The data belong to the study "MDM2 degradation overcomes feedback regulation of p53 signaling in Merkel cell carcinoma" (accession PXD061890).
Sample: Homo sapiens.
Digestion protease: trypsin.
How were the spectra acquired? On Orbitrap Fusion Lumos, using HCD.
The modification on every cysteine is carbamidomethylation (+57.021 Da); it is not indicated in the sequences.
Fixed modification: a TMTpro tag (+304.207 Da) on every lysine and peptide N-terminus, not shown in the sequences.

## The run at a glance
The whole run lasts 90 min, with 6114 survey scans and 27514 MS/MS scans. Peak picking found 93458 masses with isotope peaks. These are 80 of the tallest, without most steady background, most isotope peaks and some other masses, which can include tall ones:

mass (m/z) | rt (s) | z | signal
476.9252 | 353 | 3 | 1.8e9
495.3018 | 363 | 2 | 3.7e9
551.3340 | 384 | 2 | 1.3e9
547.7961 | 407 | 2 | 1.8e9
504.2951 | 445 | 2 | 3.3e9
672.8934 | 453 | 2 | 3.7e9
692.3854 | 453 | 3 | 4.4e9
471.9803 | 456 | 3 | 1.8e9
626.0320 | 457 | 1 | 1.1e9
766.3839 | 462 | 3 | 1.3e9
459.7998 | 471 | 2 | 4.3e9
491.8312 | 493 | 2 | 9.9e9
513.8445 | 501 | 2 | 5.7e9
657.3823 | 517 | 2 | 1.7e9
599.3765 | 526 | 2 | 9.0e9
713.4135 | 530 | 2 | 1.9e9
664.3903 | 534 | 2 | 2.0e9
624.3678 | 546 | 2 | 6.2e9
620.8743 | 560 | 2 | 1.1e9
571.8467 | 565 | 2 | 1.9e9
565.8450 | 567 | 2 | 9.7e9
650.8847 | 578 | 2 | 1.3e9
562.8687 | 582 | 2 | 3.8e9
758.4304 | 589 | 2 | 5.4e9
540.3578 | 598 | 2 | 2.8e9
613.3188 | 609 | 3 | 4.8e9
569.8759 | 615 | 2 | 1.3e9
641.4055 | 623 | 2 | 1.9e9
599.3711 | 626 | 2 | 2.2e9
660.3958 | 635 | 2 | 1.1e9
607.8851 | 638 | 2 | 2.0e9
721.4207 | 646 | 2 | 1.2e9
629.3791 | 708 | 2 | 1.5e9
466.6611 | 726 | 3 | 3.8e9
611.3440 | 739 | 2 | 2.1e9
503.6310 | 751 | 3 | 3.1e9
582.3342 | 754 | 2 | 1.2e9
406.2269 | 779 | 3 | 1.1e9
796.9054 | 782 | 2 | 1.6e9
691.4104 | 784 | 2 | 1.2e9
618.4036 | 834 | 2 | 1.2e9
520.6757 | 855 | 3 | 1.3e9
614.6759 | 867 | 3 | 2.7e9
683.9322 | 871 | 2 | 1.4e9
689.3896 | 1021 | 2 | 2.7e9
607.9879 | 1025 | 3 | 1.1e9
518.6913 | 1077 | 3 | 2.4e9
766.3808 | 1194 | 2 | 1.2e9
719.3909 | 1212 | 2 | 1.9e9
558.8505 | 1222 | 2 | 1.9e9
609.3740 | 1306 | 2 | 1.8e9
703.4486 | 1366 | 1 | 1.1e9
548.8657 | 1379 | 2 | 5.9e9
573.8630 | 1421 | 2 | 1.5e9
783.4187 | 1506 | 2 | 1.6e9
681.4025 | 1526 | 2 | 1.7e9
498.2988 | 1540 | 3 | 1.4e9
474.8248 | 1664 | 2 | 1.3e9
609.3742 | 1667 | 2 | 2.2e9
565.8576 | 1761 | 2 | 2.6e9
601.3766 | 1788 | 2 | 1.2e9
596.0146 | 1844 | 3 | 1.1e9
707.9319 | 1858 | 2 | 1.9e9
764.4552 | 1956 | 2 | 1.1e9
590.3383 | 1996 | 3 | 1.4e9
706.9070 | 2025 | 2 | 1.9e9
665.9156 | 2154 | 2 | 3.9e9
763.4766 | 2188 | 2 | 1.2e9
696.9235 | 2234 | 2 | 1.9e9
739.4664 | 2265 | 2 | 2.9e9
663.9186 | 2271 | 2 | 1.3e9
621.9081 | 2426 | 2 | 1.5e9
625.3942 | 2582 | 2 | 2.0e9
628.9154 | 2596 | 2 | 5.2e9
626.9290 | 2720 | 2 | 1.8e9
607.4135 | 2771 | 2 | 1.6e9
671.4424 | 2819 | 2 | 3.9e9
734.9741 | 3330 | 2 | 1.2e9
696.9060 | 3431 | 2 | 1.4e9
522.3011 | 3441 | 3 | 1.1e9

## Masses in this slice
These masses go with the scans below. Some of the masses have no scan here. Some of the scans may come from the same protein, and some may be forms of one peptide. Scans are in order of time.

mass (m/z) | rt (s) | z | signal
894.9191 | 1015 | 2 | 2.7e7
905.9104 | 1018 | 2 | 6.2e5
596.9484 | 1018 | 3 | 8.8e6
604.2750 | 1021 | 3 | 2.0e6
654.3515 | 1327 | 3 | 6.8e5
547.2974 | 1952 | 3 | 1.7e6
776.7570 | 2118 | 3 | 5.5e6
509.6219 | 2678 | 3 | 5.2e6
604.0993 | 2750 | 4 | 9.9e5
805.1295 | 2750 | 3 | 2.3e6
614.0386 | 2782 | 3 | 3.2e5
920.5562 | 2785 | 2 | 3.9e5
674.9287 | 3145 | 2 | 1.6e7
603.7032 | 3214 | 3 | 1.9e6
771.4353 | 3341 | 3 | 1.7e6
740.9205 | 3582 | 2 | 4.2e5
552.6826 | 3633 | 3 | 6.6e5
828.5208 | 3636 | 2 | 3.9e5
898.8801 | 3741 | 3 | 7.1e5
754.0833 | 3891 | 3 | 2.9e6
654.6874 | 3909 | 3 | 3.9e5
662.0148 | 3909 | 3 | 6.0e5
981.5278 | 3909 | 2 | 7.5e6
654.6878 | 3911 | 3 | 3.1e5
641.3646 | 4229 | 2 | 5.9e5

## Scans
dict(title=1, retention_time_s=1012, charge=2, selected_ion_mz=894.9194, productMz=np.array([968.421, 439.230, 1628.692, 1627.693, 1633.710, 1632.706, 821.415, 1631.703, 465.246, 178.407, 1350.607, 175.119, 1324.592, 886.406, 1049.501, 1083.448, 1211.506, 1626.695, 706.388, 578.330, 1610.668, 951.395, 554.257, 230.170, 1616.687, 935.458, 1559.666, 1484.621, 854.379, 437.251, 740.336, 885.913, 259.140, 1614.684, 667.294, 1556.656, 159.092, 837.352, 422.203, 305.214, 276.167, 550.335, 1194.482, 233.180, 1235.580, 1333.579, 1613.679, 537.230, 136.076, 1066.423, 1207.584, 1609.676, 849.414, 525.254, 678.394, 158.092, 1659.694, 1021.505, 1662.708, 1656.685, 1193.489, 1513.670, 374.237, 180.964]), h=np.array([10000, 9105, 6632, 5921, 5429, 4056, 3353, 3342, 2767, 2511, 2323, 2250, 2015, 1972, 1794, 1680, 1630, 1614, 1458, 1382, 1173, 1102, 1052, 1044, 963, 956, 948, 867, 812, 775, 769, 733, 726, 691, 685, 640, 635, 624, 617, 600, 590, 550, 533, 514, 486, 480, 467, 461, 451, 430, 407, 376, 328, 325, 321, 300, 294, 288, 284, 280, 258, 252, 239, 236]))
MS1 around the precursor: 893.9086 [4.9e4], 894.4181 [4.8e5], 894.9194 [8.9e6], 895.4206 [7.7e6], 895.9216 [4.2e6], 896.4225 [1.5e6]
Assignments:
* 175.119 = y(1) +R
* 276.167 = y(2) +T
* 439.230 = y(3) +Y
* 554.257 = y(4) +D
* 740.336 = y(5) +W
* 854.379 = y(6) +N
* 968.421 = y(7) +N
* 1083.448 = y(8) +D
* 1211.506 = y(9) +Q
* 1324.592 = y(10) +L
* 465.246 = b(1) +C
* 578.330 = b(2) +L
* 706.388 = b(3) +Q
* 821.415 = b(4) +D
* 935.458 = b(5) +N
* 1049.501 = b(6) +N
* 1235.580 = b(7) +W
* 1350.607 = b(8) +D
* 1513.670 = b(9) +Y
* 158.092 = y(1)-NH3
* 259.140 = y(2)-NH3
* 422.203 = y(3)-NH3
* 537.230 = y(4)-NH3
* 837.352 = y(6)-NH3
* 951.395 = y(7)-NH3
* 1066.423 = y(8)-NH3
* 1193.489 = y(9)-H2O
* 1194.482 = y(9)-NH3
* 1333.579 = b(8)-NH3
* 437.251 = a(1)
* 550.335 = a(2)
* 678.394 = a(3)
* 1021.505 = a(6)
* 1207.584 = a(7)
* 885.913 = precursor-H2O^2
* 886.406 = precursor-NH3^2
* 136.076 = immonium Y
* 159.092 = immonium W
* 305.214 = intact tag
Top candidate: CLQDNNWDYTR
How sure: 99%
Other possibilities: nothing close
From: Nuclear RNA export factor 1 (NXF1, Q9UBU9)

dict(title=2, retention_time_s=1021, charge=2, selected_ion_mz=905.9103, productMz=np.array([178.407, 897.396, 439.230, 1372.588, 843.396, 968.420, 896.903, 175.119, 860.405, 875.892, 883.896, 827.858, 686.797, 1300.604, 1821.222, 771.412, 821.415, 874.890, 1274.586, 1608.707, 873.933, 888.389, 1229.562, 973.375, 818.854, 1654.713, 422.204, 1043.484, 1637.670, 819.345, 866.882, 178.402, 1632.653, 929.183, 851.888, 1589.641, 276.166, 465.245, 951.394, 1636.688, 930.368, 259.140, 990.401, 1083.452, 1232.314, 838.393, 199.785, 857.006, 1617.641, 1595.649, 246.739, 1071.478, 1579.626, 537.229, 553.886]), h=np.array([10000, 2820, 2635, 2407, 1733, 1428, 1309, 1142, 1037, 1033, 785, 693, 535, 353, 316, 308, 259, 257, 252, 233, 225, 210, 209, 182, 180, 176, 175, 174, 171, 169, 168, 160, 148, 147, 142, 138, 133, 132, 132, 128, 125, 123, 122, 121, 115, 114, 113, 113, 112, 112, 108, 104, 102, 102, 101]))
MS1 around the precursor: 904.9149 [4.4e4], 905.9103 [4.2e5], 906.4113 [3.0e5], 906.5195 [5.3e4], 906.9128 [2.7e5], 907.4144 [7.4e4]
Compared with scan 1, this peptide measures about 21.98 Da heavier. Recurring here: that scan's b(1), y(1), y(2), y(3) and y(7). Shifted by that mass: scan 1's b(4) to 843.396, b(6) to 1071.478, b(8) to 1372.588.
Assignments:
* 175.119 = y(1) +R
* 276.166 = y(2) +T
* 439.230 = y(3) +Y
* 968.420 = y(7)
* 465.245 = b(1) +C
* 843.396 = b(4) +LQD(na)
* 1071.478 = b(6) +NN
* 1372.588 = b(8) +WD
* 1636.688 = b(10) +YT
* 259.140 = y(2)-NH3
* 422.204 = y(3)-NH3
* 537.229 = y(4)-NH3
* 951.394 = y(7)-NH3
* 1043.484 = a(6)
* 1608.707 = a(10)
* 896.903 = precursor-H2O^2
* 897.396 = precursor-NH3^2
Top candidate: CLQDNNWDYTR, carrying a sodium ion in place of a proton (+21.982 Da) at an undetermined site
How sure: 90%
Other possibilities: nothing close
From: Nuclear RNA export factor 1 (NXF1, Q9UBU9)

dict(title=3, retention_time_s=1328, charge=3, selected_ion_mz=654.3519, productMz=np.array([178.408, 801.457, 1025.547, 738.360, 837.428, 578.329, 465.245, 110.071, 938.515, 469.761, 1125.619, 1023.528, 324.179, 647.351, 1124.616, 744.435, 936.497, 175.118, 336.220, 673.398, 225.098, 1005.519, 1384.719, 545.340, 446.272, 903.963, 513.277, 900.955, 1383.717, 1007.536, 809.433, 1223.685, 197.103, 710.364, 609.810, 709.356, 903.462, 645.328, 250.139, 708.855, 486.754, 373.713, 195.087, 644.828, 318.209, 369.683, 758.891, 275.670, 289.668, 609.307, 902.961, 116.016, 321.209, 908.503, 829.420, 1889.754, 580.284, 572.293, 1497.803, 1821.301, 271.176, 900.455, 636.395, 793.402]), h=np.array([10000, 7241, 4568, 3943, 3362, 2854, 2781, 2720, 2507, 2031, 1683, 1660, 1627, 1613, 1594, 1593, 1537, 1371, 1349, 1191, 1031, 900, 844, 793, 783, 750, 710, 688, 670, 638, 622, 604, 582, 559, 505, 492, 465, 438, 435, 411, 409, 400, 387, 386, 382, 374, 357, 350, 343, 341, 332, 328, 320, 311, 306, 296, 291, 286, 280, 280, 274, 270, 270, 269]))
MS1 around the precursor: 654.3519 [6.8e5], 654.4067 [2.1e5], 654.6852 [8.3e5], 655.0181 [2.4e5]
Assignments:
* 175.118 = y(1) +R
* 446.272 = y(4) +SAL
* 545.340 = y(5) +V
* 673.398 = y(6) +Q
* 744.435 = y(7) +A
* 801.457 = y(8) +G
* 938.515 = y(9) +H
* 469.761 = y(9)^2
* 1025.547 = y(10) +S
* 513.277 = y(10)^2
* 1124.616 = y(11) +V
* 1223.685 = y(12) +V
* 1383.717 = y(13) +C
* 465.245 = b(1) +C
* 578.329 = b(2) +I
* 738.360 = b(3) +C
* 837.428 = b(4) +V
* 936.497 = b(5) +V
* 1023.528 = b(6) +S
* 609.307 = b(8)^2 +HG
* 644.828 = b(9)^2 +A
* 708.855 = b(10)^2 +Q
* 271.176 = y(2)-NH3
* 1007.536 = y(10)-H2O
* 1005.519 = b(6)-H2O
* 710.364 = a(3)
* 809.433 = a(4)
* 908.503 = a(5)
* 195.087 = HG internal
* 197.103 = SH-CO internal
* 225.098 = SH internal
* 110.071 = immonium H
* 609.810 = b(8)^2+i
* 645.328 = b(9)^2+i
* 709.356 = b(10)^2+i
* 1125.619 = y(11)+i
* 1384.719 = y(13)+i
Top candidate: CICVVSHGAQVSALR
How sure: 99%
Other possibilities: nothing close
From: 3'-5' exoribonuclease HELZ2 (HELZ2, Q9BYK8)

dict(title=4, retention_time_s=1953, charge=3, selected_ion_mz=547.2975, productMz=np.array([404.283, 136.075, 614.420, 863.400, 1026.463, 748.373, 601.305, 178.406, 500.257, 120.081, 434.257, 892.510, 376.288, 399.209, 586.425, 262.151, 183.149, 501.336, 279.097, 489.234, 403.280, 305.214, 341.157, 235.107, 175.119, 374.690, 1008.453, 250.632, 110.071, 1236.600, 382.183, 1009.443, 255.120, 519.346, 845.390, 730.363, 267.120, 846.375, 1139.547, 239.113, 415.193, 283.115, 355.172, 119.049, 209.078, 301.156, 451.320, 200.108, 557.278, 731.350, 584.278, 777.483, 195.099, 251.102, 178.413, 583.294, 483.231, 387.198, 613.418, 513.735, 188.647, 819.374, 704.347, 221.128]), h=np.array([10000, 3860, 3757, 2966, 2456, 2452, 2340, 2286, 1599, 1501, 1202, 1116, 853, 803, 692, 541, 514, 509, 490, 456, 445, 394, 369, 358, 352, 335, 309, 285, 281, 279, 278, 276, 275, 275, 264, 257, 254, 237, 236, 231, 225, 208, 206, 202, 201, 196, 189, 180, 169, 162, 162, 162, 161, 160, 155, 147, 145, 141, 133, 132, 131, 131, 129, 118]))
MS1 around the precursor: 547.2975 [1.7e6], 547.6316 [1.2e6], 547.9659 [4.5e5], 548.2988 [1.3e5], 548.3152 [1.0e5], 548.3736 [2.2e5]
Assignments:
* 175.119 = y(1) +R
* 262.151 = y(2) +S
* 399.209 = y(3) +H
* 200.108 = y(3)^2
* 500.257 = y(4) +T
* 250.632 = y(4)^2
* 601.305 = y(5) +T
* 301.156 = y(5)^2
* 748.373 = y(6) +F
* 374.690 = y(6)^2
* 863.400 = y(7) +D
* 1026.463 = y(8) +Y
* 513.735 = y(8)^2
* 1139.547 = y(9) +I
* 1236.600 = y(10) +P
* 404.283 = b(1) +V
* 501.336 = b(2) +P
* 614.420 = b(3) +I
* 777.483 = b(4) +Y
* 892.510 = b(5) +D
* 382.183 = y(3)-NH3
* 483.231 = y(4)-NH3
* 583.294 = y(5)-H2O
* 584.278 = y(5)-NH3
* 730.363 = y(6)-H2O
* 731.350 = y(6)-NH3
* 845.390 = y(7)-H2O
* 846.375 = y(7)-NH3
* 1008.453 = y(8)-H2O
* 1009.443 = y(8)-NH3
* 376.288 = a(1)
* 586.425 = a(3)
* 239.113 = TH internal
* 251.102 = YD-CO internal
* 279.097 = YD internal
* 489.234 = PIYD internal
* 110.071 = immonium H
* 120.081 = immonium F
* 136.075 = immonium Y
* 305.214 = intact tag
Top candidate: VPIYDFTTHSR
How sure: 99%
Other possibilities: nothing close
From: Uridine-cytidine kinase-like 1 (UCKL1, Q9NWZ5)

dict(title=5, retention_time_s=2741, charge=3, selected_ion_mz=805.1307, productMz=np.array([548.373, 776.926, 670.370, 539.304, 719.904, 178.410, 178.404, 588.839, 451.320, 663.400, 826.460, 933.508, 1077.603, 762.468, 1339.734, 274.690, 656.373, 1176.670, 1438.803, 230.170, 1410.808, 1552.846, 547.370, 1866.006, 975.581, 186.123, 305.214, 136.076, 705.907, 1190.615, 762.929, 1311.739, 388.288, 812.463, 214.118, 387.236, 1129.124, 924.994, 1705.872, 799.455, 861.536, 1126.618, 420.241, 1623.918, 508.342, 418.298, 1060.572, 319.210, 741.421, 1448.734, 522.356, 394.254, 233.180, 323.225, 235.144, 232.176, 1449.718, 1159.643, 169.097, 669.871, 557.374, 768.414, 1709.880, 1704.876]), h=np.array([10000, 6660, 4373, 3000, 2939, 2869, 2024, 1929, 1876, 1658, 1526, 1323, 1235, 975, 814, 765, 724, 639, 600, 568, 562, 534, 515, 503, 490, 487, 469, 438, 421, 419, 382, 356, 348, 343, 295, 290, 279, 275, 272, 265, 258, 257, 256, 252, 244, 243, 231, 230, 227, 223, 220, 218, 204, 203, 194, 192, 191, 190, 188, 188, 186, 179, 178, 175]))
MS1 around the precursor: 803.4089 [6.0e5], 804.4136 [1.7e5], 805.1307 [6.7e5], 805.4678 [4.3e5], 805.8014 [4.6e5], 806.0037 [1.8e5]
Assignments:
* 451.320 = y(1) +K
* 548.373 = y(2) +P
* 274.690 = y(2)^2
* 663.400 = y(3) +D
* 762.468 = y(4) +V
* 861.536 = y(5) +V
* 975.581 = y(6) +N
* 418.298 = b(1) +L
* 1077.603 = b(6)
* 539.304 = b(6)^2
* 1176.670 = b(7) +V
* 588.839 = b(7)^2
* 1339.734 = b(8) +Y
* 670.370 = b(8)^2
* 1438.803 = b(9) +V
* 719.904 = b(9)^2
* 1552.846 = b(10) +N
* 776.926 = b(10)^2
* 826.460 = b(11)^2 +V
* 1866.006 = b(13) +VD
* 933.508 = b(13)^2
* 557.374 = b(2)-NH3
* 1060.572 = b(6)-NH3
* 1159.643 = b(7)-NH3
* 768.414 = b(10)-NH3^2
* 924.994 = b(13)-NH3^2
* 1311.739 = a(8)
* 1410.808 = a(9)
* 799.455 = precursor-NH3^3
* 186.123 = VN-CO internal
* 214.118 = VN internal
* 136.076 = immonium Y
* 305.214 = intact tag
Top candidate: LRPYQDVYVNVVDPK
How sure: 99%
Other possibilities: nothing close
From: GATOR1 complex protein DEPDC5 (DEPDC5, O75140)

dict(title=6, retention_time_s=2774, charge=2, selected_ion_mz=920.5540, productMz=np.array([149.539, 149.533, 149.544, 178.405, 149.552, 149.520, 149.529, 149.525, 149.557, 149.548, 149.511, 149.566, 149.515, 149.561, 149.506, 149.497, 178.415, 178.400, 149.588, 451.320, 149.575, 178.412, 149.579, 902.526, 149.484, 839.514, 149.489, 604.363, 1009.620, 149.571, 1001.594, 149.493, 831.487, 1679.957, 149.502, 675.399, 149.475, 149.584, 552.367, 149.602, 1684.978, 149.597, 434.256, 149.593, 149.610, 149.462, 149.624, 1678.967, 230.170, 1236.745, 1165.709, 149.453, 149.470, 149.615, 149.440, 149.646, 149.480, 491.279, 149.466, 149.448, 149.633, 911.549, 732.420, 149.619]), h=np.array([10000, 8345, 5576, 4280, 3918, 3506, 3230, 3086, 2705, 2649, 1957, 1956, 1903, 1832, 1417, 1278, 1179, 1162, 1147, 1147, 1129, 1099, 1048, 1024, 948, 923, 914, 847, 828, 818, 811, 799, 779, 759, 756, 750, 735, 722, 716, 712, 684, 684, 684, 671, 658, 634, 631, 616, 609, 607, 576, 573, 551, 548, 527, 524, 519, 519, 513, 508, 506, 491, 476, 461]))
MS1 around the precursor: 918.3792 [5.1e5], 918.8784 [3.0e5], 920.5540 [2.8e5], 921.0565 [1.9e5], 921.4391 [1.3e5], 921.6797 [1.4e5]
Assignments:
* 451.320 = y(1) +K
* 552.367 = y(2) +T
* 839.514 = y(5) +SSI
* 1009.620 = y(7) +AV
* 1165.709 = y(9) +GV
* 1236.745 = y(10) +A
* 434.256 = b(1) +E
* 491.279 = b(2) +G
* 604.363 = b(3) +I
* 675.399 = b(4) +A
* 732.420 = b(5) +G
* 831.487 = b(6) +V
* 902.526 = b(7) +A
* 1001.594 = b(8) +V
* 911.549 = precursor-H2O^2
Top candidate: EGIAGVAVSSITK
How sure: 90%
Other possibilities: nothing close
From: 3'-5' exoribonuclease HELZ2 (HELZ2, Q9BYK8)

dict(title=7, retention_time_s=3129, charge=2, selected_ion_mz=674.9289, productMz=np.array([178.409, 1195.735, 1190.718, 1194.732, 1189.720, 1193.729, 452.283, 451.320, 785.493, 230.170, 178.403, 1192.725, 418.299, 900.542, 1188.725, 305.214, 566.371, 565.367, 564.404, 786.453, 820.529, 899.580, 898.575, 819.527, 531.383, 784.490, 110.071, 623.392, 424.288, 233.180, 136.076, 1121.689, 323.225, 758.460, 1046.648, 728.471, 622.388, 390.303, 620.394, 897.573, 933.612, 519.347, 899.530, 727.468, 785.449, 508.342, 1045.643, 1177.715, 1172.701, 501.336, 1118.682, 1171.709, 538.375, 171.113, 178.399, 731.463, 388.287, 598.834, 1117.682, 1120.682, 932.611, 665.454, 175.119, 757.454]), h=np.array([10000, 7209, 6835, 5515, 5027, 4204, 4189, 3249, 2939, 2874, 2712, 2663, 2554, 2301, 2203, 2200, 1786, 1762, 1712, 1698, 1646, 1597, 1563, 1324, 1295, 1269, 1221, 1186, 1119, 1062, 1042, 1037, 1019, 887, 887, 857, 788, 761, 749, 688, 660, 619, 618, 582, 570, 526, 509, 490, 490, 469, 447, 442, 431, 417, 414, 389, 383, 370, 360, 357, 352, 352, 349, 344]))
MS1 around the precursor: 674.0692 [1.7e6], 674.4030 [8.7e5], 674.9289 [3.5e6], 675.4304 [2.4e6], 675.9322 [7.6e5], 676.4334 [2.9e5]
Assignments: none made
Top candidate: no confident match

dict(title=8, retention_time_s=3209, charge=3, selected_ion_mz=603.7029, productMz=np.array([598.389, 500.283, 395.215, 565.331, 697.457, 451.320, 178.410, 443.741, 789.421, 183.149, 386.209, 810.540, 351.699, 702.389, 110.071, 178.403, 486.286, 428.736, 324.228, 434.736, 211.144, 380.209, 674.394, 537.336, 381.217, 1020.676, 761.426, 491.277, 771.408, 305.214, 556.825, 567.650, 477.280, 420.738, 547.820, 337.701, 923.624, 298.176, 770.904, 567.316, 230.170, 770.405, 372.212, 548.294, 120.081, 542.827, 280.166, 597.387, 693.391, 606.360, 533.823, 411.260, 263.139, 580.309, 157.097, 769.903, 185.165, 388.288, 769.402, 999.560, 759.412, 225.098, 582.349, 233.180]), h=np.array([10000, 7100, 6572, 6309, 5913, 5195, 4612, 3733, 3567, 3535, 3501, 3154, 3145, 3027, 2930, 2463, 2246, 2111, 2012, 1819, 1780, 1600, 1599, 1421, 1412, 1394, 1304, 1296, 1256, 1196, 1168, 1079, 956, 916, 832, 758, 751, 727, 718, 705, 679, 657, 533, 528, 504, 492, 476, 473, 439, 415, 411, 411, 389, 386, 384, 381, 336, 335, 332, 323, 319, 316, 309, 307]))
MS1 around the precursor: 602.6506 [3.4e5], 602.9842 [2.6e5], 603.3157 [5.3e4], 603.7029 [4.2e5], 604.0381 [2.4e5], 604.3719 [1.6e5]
Assignments:
* 451.320 = y(1) +K
* 598.389 = y(2) +F
* 697.457 = y(3) +V
* 810.540 = y(4) +L
* 923.624 = y(5) +L
* 1020.676 = y(6) +P
* 565.331 = b(2) +PY
* 702.389 = b(3) +H
* 351.699 = b(3)^2
* 789.421 = b(4) +S
* 395.215 = b(4)^2
* 443.741 = b(5)^2 +P
* 999.560 = b(6) +L
* 500.283 = b(6)^2
* 556.825 = b(7)^2 +L
* 606.360 = b(8)^2 +V
* 771.408 = b(4)-H2O
* 386.209 = b(4)-H2O^2
* 434.736 = b(5)-H2O^2
* 491.277 = b(6)-H2O^2
* 547.820 = b(7)-H2O^2
* 537.336 = a(2)
* 674.394 = a(3)
* 761.426 = a(4)
* 183.149 = PL-CO internal
* 211.144 = PL internal
* 225.098 = HS internal
* 280.166 = SPL-H2O internal
* 298.176 = SPL internal
* 324.228 = PLL internal
* 411.260 = SPLL internal
* 110.071 = immonium H
* 120.081 = immonium F
* 305.214 = intact tag
Top candidate: PYHSPLLVFK
How sure: 99%
Other possibilities: nothing close
From: Zinc finger C3H1 domain-containing protein (ZFC3H1, O60293)

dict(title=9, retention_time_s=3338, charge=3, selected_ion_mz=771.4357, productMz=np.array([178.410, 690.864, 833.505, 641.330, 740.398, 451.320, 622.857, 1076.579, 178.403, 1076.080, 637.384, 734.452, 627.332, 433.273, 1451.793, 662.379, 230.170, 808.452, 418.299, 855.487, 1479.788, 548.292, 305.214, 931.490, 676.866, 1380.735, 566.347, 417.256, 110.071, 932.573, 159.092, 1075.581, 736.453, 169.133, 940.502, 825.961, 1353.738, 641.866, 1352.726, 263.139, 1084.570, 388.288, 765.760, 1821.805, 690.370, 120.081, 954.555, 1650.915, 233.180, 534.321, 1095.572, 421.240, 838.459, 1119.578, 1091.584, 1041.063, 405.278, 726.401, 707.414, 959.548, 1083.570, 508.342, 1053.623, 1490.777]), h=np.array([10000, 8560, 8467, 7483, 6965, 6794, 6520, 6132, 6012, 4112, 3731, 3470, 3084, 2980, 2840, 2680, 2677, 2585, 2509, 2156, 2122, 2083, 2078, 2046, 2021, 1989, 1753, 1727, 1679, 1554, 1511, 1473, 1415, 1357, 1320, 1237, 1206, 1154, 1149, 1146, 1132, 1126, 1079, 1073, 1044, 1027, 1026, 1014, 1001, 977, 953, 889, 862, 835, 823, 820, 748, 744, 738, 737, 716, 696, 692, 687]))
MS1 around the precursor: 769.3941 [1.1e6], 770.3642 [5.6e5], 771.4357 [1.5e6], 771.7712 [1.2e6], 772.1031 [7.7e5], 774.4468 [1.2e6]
Assignments: none made
Top candidate: none found

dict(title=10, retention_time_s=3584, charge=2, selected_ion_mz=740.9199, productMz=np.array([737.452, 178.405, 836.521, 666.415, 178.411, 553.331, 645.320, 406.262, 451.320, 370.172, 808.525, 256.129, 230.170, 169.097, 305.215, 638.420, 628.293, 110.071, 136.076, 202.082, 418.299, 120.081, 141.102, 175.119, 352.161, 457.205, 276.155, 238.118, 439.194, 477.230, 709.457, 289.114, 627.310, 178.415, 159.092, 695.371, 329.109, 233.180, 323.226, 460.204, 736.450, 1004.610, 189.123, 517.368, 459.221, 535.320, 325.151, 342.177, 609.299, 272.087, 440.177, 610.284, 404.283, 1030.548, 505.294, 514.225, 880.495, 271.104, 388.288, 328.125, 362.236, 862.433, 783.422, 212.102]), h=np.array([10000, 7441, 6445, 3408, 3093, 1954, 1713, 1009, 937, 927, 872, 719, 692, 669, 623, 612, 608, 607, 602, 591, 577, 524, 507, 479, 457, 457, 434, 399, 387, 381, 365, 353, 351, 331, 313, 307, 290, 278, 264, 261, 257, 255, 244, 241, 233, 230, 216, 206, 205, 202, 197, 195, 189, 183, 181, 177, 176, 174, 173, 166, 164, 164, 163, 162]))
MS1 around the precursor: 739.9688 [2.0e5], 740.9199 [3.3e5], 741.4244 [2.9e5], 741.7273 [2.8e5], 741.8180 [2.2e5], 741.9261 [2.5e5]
Assignments:
* 189.123 = y(2) +GL
* 276.155 = y(3) +S
* 477.230 = y(5) +SN
* 645.320 = y(7) +PA
* 406.262 = b(1) +T
* 553.331 = b(2) +F
* 666.415 = b(3) +I
* 737.452 = b(4) +A
* 836.521 = b(5) +V
* 1004.610 = b(7) +PA
* 459.221 = y(5)-H2O
* 460.204 = y(5)-NH3
* 627.310 = y(7)-H2O
* 628.293 = y(7)-NH3
* 535.320 = b(2)-H2O
* 638.420 = a(3)
* 709.457 = a(4)
* 808.525 = a(5)
* 141.102 = PA-CO internal
* 169.097 = PA internal
* 202.082 = SN internal
* 238.118 = PAS-H2O internal
* 256.129 = PAS internal
* 271.104 = SNS-H2O internal
* 289.114 = SNS internal
* 370.172 = PASN internal
* 457.205 = PASNS internal
* 514.225 = PASNSG internal
* 120.081 = immonium F
* 305.215 = intact tag
Top candidate: TFIAVPASNSGL
How sure: 99%
Other possibilities: nothing close
From: Nuclear RNA export factor 1 (NXF1, Q9UBU9)

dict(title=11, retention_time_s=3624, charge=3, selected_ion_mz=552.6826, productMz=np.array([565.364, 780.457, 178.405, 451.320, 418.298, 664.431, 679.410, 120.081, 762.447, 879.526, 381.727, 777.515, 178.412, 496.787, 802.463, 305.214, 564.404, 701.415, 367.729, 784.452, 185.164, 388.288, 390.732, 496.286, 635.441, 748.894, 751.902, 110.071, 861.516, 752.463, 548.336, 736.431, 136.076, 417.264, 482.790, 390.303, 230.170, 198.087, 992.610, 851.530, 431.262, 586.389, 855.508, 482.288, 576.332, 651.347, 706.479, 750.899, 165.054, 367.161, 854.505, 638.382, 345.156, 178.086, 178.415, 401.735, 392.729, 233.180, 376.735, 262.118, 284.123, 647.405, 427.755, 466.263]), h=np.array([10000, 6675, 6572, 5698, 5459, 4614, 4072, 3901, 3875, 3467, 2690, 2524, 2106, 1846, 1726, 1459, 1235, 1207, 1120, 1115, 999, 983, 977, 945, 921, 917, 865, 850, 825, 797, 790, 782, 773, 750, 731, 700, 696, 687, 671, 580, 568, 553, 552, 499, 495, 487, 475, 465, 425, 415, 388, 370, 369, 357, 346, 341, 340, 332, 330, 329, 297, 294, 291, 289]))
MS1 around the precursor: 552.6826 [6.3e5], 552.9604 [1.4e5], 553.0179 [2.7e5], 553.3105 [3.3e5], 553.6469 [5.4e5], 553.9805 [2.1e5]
Assignments:
* 451.320 = y(1) +K
* 664.431 = y(3) +VN
* 777.515 = y(4) +I
* 418.298 = b(1) +L
* 565.364 = b(2) +F
* 679.410 = b(3) +N
* 780.457 = b(4) +T
* 879.526 = b(5) +V
* 992.610 = b(6) +I
* 548.336 = y(2)-NH3
* 647.405 = y(3)-NH3
* 762.447 = b(4)-H2O
* 861.516 = b(5)-H2O
* 390.303 = a(1)
* 752.463 = a(4)
* 851.530 = a(5)
* 262.118 = FN internal
* 120.081 = immonium F
* 305.214 = intact tag
Top candidate: LFNTVIVNK
How sure: 99%
Other possibilities: nothing close
From: Autism susceptibility gene 2 protein (AUTS2, Q8WXX7)

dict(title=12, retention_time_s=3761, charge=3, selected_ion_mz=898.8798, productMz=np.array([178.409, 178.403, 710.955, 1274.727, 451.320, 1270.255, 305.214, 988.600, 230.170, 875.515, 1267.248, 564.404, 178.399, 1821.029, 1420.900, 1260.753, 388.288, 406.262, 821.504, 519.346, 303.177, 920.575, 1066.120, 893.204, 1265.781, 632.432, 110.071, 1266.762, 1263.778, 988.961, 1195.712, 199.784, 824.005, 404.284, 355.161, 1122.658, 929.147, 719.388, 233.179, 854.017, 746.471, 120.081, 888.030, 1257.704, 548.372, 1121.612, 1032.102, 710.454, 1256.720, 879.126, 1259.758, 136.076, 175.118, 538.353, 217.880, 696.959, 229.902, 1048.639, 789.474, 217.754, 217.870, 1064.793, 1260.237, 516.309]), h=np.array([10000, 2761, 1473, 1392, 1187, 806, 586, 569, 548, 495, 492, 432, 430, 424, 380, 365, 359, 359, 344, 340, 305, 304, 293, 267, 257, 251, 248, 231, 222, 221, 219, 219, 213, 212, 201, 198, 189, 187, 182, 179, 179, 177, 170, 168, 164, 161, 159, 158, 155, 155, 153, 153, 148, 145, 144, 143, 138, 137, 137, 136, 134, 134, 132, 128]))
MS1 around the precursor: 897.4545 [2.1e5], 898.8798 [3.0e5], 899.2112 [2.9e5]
Assignments:
* 451.320 = y(1) +K
* 564.404 = y(2) +L
* 821.504 = y(4) +EQ
* 920.575 = y(5) +V
* 1048.639 = y(6) +Q
* 1274.727 = y(8) +PE
* 854.017 = y(9)^2 +K
* 1032.102 = y(12)^2 +NEL
* 406.262 = b(1) +T
* 519.346 = b(2) +I
* 632.432 = b(3) +L
* 746.471 = b(4) +N
* 875.515 = b(5) +E
* 988.600 = b(6) +L
* 1420.900 = b(7) +K
* 710.955 = b(7)^2
* 824.005 = b(9)^2 +PE
* 888.030 = b(10)^2 +Q
* 1066.120 = b(13)^2 +VEQ
* 1122.658 = b(14)^2 +L
* 516.309 = y(6)-NH3^2
* 1256.720 = y(8)-H2O
* 1257.704 = y(8)-NH3
* 893.204 = precursor-NH3^3
* 355.161 = PEQ internal
* 789.474 = NELK internal
* 305.214 = intact tag
Top candidate: TILNELKPEQVEQLK
How sure: 99%
Other possibilities: nothing close
From: Nuclear RNA export factor 1 (NXF1, Q9UBU9)

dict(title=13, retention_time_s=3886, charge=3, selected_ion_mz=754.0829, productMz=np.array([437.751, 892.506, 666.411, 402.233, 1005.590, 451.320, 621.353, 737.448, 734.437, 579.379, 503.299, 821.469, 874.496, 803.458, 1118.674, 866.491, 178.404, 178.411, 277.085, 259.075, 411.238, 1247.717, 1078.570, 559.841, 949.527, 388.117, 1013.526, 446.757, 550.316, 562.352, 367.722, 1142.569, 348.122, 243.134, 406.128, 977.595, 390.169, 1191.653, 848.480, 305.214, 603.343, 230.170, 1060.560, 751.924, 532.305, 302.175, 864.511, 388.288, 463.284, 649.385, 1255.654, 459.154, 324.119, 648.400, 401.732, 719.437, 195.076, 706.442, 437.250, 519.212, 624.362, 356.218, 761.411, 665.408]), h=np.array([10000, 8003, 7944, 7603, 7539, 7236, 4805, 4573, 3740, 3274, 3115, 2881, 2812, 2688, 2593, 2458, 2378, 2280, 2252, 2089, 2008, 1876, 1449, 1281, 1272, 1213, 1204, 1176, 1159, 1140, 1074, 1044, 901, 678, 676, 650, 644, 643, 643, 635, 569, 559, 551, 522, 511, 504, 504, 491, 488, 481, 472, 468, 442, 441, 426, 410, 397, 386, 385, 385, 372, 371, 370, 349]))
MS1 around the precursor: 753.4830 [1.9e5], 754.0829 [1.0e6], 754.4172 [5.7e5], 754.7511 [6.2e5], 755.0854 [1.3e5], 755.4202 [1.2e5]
Assignments:
* 451.320 = y(1) +K
* 579.379 = y(2) +Q
* 666.411 = y(3) +S
* 737.448 = y(4) +A
* 866.491 = y(5) +E
* 1013.526 = y(6) +M(ox)
* 1142.569 = y(7) +E
* 1255.654 = y(8) +L
* 463.284 = b(2) +GT
* 550.316 = b(3) +S
* 621.353 = b(4) +A
* 734.437 = b(5) +L
* 821.469 = b(6) +S
* 892.506 = b(7) +A
* 1005.590 = b(8) +L
* 1118.674 = b(9) +L
* 1247.717 = b(10) +E
* 562.352 = y(2)-NH3
* 648.400 = y(3)-H2O
* 649.385 = y(3)-NH3
* 719.437 = y(4)-H2O
* 848.480 = y(5)-H2O
* 949.527 = y(6)-CH4SO
* 1078.570 = y(7)-CH4SO
* 1191.653 = y(8)-CH4SO
* 532.305 = b(3)-H2O
* 603.343 = b(4)-H2O
* 803.458 = b(6)-H2O
* 874.496 = b(7)-H2O
* 706.442 = a(5)
* 864.511 = a(7)
* 977.595 = a(8)
* 243.134 = LE internal
* 259.075 = EM(ox)-H2O internal
* 277.085 = EM(ox) internal
* 348.122 = M(ox)EA internal
* 356.218 = LLE internal
* 388.117 = EM(ox)E-H2O internal
* 390.169 = LEM(ox) internal
* 406.128 = EM(ox)E internal
* 519.212 = LEM(ox)E internal
* 305.214 = intact tag
Top candidate: GTSALSALLEM(ox)EASQK
How sure: 99%
Other possibilities: nothing close
From: GATOR1 complex protein DEPDC5 (DEPDC5, O75140)

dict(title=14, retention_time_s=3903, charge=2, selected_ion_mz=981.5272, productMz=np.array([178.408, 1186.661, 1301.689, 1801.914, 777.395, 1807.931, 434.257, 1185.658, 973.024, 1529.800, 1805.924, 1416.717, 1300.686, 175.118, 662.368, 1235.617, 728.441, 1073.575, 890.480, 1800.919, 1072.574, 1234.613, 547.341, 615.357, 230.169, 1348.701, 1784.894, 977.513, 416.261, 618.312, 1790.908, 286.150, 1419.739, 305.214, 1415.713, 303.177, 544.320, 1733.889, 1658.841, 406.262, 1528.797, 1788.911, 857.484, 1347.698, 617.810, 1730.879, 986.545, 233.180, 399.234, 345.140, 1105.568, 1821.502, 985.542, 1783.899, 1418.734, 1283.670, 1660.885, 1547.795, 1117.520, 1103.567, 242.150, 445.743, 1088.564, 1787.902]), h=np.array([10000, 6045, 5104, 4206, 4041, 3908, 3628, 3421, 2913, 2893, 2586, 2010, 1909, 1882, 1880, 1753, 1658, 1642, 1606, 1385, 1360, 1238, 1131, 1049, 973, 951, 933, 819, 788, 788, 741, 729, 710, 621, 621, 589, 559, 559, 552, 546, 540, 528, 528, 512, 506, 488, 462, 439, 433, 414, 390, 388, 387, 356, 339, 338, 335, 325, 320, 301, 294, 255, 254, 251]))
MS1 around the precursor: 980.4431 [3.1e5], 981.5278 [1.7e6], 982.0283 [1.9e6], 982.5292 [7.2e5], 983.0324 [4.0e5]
Assignments:
* 175.118 = y(1) +R
* 303.177 = y(2) +Q
* 416.261 = y(3) +L
* 544.320 = y(4) +Q
* 615.357 = y(5) +A
* 728.441 = y(6) +I
* 857.484 = y(7) +E
* 985.542 = y(8) +Q
* 1072.574 = y(9) +S
* 1185.658 = y(10) +I
* 1300.686 = y(11) +D
* 1415.713 = y(12) +D
* 1528.797 = y(13) +L
* 434.257 = b(1) +E
* 547.341 = b(2) +L
* 662.368 = b(3) +D
* 777.395 = b(4) +D
* 890.480 = b(5) +I
* 977.513 = b(6) +S
* 1105.568 = b(7) +Q
* 1234.613 = b(8) +E
* 1347.698 = b(9) +I
* 1418.734 = b(10) +A
* 286.150 = y(2)-NH3
* 399.234 = y(3)-NH3
* 1283.670 = y(11)-NH3
* 406.262 = a(1)
* 242.150 = QL internal
* 345.140 = SQE internal
* 305.214 = intact tag
* 986.545 = y(8)+i
* 1073.575 = y(9)+i
* 1235.617 = b(8)+i
Top candidate: ELDDISQEIAQLQR
How sure: 99%
Other possibilities: nothing close
From: Epidermal growth factor receptor substrate 15-like 1 (EPS15L1, Q9UBC2)

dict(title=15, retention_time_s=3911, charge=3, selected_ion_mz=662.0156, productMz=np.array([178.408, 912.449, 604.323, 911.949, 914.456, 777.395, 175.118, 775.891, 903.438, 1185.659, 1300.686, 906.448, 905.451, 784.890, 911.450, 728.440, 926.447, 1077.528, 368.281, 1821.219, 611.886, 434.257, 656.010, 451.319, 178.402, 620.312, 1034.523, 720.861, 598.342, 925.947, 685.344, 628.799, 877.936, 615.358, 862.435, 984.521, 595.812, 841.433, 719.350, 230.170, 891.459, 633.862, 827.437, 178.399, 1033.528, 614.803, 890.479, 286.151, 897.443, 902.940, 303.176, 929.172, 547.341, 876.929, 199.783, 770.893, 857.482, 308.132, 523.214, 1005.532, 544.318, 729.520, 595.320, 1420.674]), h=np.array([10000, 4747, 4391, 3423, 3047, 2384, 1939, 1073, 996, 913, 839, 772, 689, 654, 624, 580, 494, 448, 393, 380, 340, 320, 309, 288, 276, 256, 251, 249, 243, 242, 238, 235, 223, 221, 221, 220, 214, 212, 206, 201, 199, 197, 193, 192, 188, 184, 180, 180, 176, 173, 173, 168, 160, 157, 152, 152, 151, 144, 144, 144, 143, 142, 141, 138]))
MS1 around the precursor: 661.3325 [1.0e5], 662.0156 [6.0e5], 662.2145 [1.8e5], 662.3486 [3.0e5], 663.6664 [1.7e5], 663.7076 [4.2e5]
Compared with scan 14, this peptide measures about 21.99 Da heavier. Recurring here: scan 14's y(1), y(2), y(4), y(5), y(6), y(7), y(10) and y(11).
Assignments:
* 175.118 = y(1) +R
* 303.176 = y(2) +Q
* 544.318 = y(4) +QL
* 615.358 = y(5) +A
* 728.440 = y(6) +I
* 857.482 = y(7) +E
* 1185.659 = y(10) +ISQ
* 1300.686 = y(11) +D
* 719.350 = y(12)^2 +D(na)
* 775.891 = y(13)^2 +L
* 434.257 = b(1) +E
* 547.341 = b(2) +L
* 286.151 = y(2)-NH3
* 1420.674 = y(12)-NH3
* 656.010 = precursor-H2O^3
Top candidate: ELDDISQEIAQLQR + a sodium ion in place of a proton (+21.982 Da) (site open)
How sure: 90%
Other possibilities: nothing close
From: Epidermal growth factor receptor substrate 15-like 1 (EPS15L1, Q9UBC2)

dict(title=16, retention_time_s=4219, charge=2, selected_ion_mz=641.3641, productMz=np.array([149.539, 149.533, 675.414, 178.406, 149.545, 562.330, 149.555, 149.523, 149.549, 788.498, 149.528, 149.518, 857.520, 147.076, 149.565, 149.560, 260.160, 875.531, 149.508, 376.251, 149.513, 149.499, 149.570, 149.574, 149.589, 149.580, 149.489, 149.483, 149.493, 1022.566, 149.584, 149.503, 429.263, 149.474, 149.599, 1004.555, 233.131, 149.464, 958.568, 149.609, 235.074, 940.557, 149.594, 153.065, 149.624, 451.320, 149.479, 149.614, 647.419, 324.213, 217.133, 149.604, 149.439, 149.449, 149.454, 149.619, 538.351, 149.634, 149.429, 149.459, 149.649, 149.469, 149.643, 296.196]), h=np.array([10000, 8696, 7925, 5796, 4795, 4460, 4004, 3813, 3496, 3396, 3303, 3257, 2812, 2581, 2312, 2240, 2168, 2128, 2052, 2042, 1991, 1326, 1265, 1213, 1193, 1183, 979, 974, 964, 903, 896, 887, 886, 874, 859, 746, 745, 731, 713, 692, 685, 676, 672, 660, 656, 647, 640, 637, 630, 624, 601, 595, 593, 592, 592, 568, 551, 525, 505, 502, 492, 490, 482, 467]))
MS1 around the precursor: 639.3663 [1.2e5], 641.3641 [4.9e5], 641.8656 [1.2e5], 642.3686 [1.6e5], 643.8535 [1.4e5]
Assignments:
* 147.076 = y(1) +Q
* 260.160 = y(2) +I
* 376.251 = b(1) +A
* 562.330 = b(2) +W
* 675.414 = b(3) +L
* 788.498 = b(4) +L
* 875.531 = b(5) +S
* 1022.566 = b(6) +M(ox)
* 857.520 = b(5)-H2O
* 958.568 = b(6)-CH4SO
* 1004.555 = b(6)-H2O
* 647.419 = a(3)
Top candidate: AWLLSM(ox)IQ
How sure: 99%
Other possibilities: nothing close
From: Nuclear RNA export factor 1 (NXF1, Q9UBU9)

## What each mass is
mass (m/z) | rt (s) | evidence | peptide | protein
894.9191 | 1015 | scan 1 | CLQDNNWDYTR | NXF1
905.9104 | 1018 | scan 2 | CLQDNNWDYTR with a sodium ion in place of a proton (+21.982 Da); the site is not settled | NXF1
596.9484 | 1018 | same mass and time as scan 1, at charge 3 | CLQDNNWDYTR | NXF1
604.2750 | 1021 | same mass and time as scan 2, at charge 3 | CLQDNNWDYTR, carrying a sodium ion in place of a proton (+21.982 Da) at an undetermined site | NXF1
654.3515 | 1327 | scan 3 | CICVVSHGAQVSALR | HELZ2
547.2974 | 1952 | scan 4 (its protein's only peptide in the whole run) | VPIYDFTTHSR | UCKL1 (rests on one peptide)
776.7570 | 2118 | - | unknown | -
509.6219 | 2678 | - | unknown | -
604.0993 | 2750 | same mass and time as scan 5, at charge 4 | LRPYQDVYVNVVDPK | DEPDC5
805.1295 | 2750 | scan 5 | LRPYQDVYVNVVDPK | DEPDC5
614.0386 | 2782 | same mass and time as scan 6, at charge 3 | EGIAGVAVSSITK | HELZ2
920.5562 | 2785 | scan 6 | EGIAGVAVSSITK | HELZ2
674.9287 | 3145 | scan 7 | unknown | -
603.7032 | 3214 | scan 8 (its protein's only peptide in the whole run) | PYHSPLLVFK | ZFC3H1 (rests on one peptide)
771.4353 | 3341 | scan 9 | unknown | -
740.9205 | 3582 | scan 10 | TFIAVPASNSGL | NXF1
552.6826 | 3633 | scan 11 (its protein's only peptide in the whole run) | LFNTVIVNK | AUTS2 (rests on one peptide)
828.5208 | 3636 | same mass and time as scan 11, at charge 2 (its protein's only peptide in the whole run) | LFNTVIVNK | AUTS2 (rests on one peptide)
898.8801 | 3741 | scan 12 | TILNELKPEQVEQLK | NXF1
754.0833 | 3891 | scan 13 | GTSALSALLEM(ox)EASQK | DEPDC5
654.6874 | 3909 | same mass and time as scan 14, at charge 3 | ELDDISQEIAQLQR | EPS15L1
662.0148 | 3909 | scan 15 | ELDDISQEIAQLQR and a sodium ion in place of a proton (+21.982 Da), position not fixed by the fragments | EPS15L1
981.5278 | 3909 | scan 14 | ELDDISQEIAQLQR | EPS15L1
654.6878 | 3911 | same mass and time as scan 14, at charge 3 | ELDDISQEIAQLQR | EPS15L1
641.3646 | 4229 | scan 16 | AWLLSM(ox)IQ | NXF1

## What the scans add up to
- Scans 1, 2, 10, 12 and 16: 4 peptides of Nuclear RNA export factor 1 (NXF1, Q9UBU9). These scans cover residues 133-140, 199-213, 516-527 and 588-598 of its 619 residues.
- Scans 3 and 6: 2 peptides of 3'-5' exoribonuclease HELZ2 (HELZ2, Q9BYK8). These scans cover residues 1076-1090 and 2785-2797 of its 2896 residues.
- Scans 5 and 13: 2 peptides of GATOR1 complex protein DEPDC5 (DEPDC5, O75140). These scans cover residues 79-93 and 1037-1052 of its 1603 residues.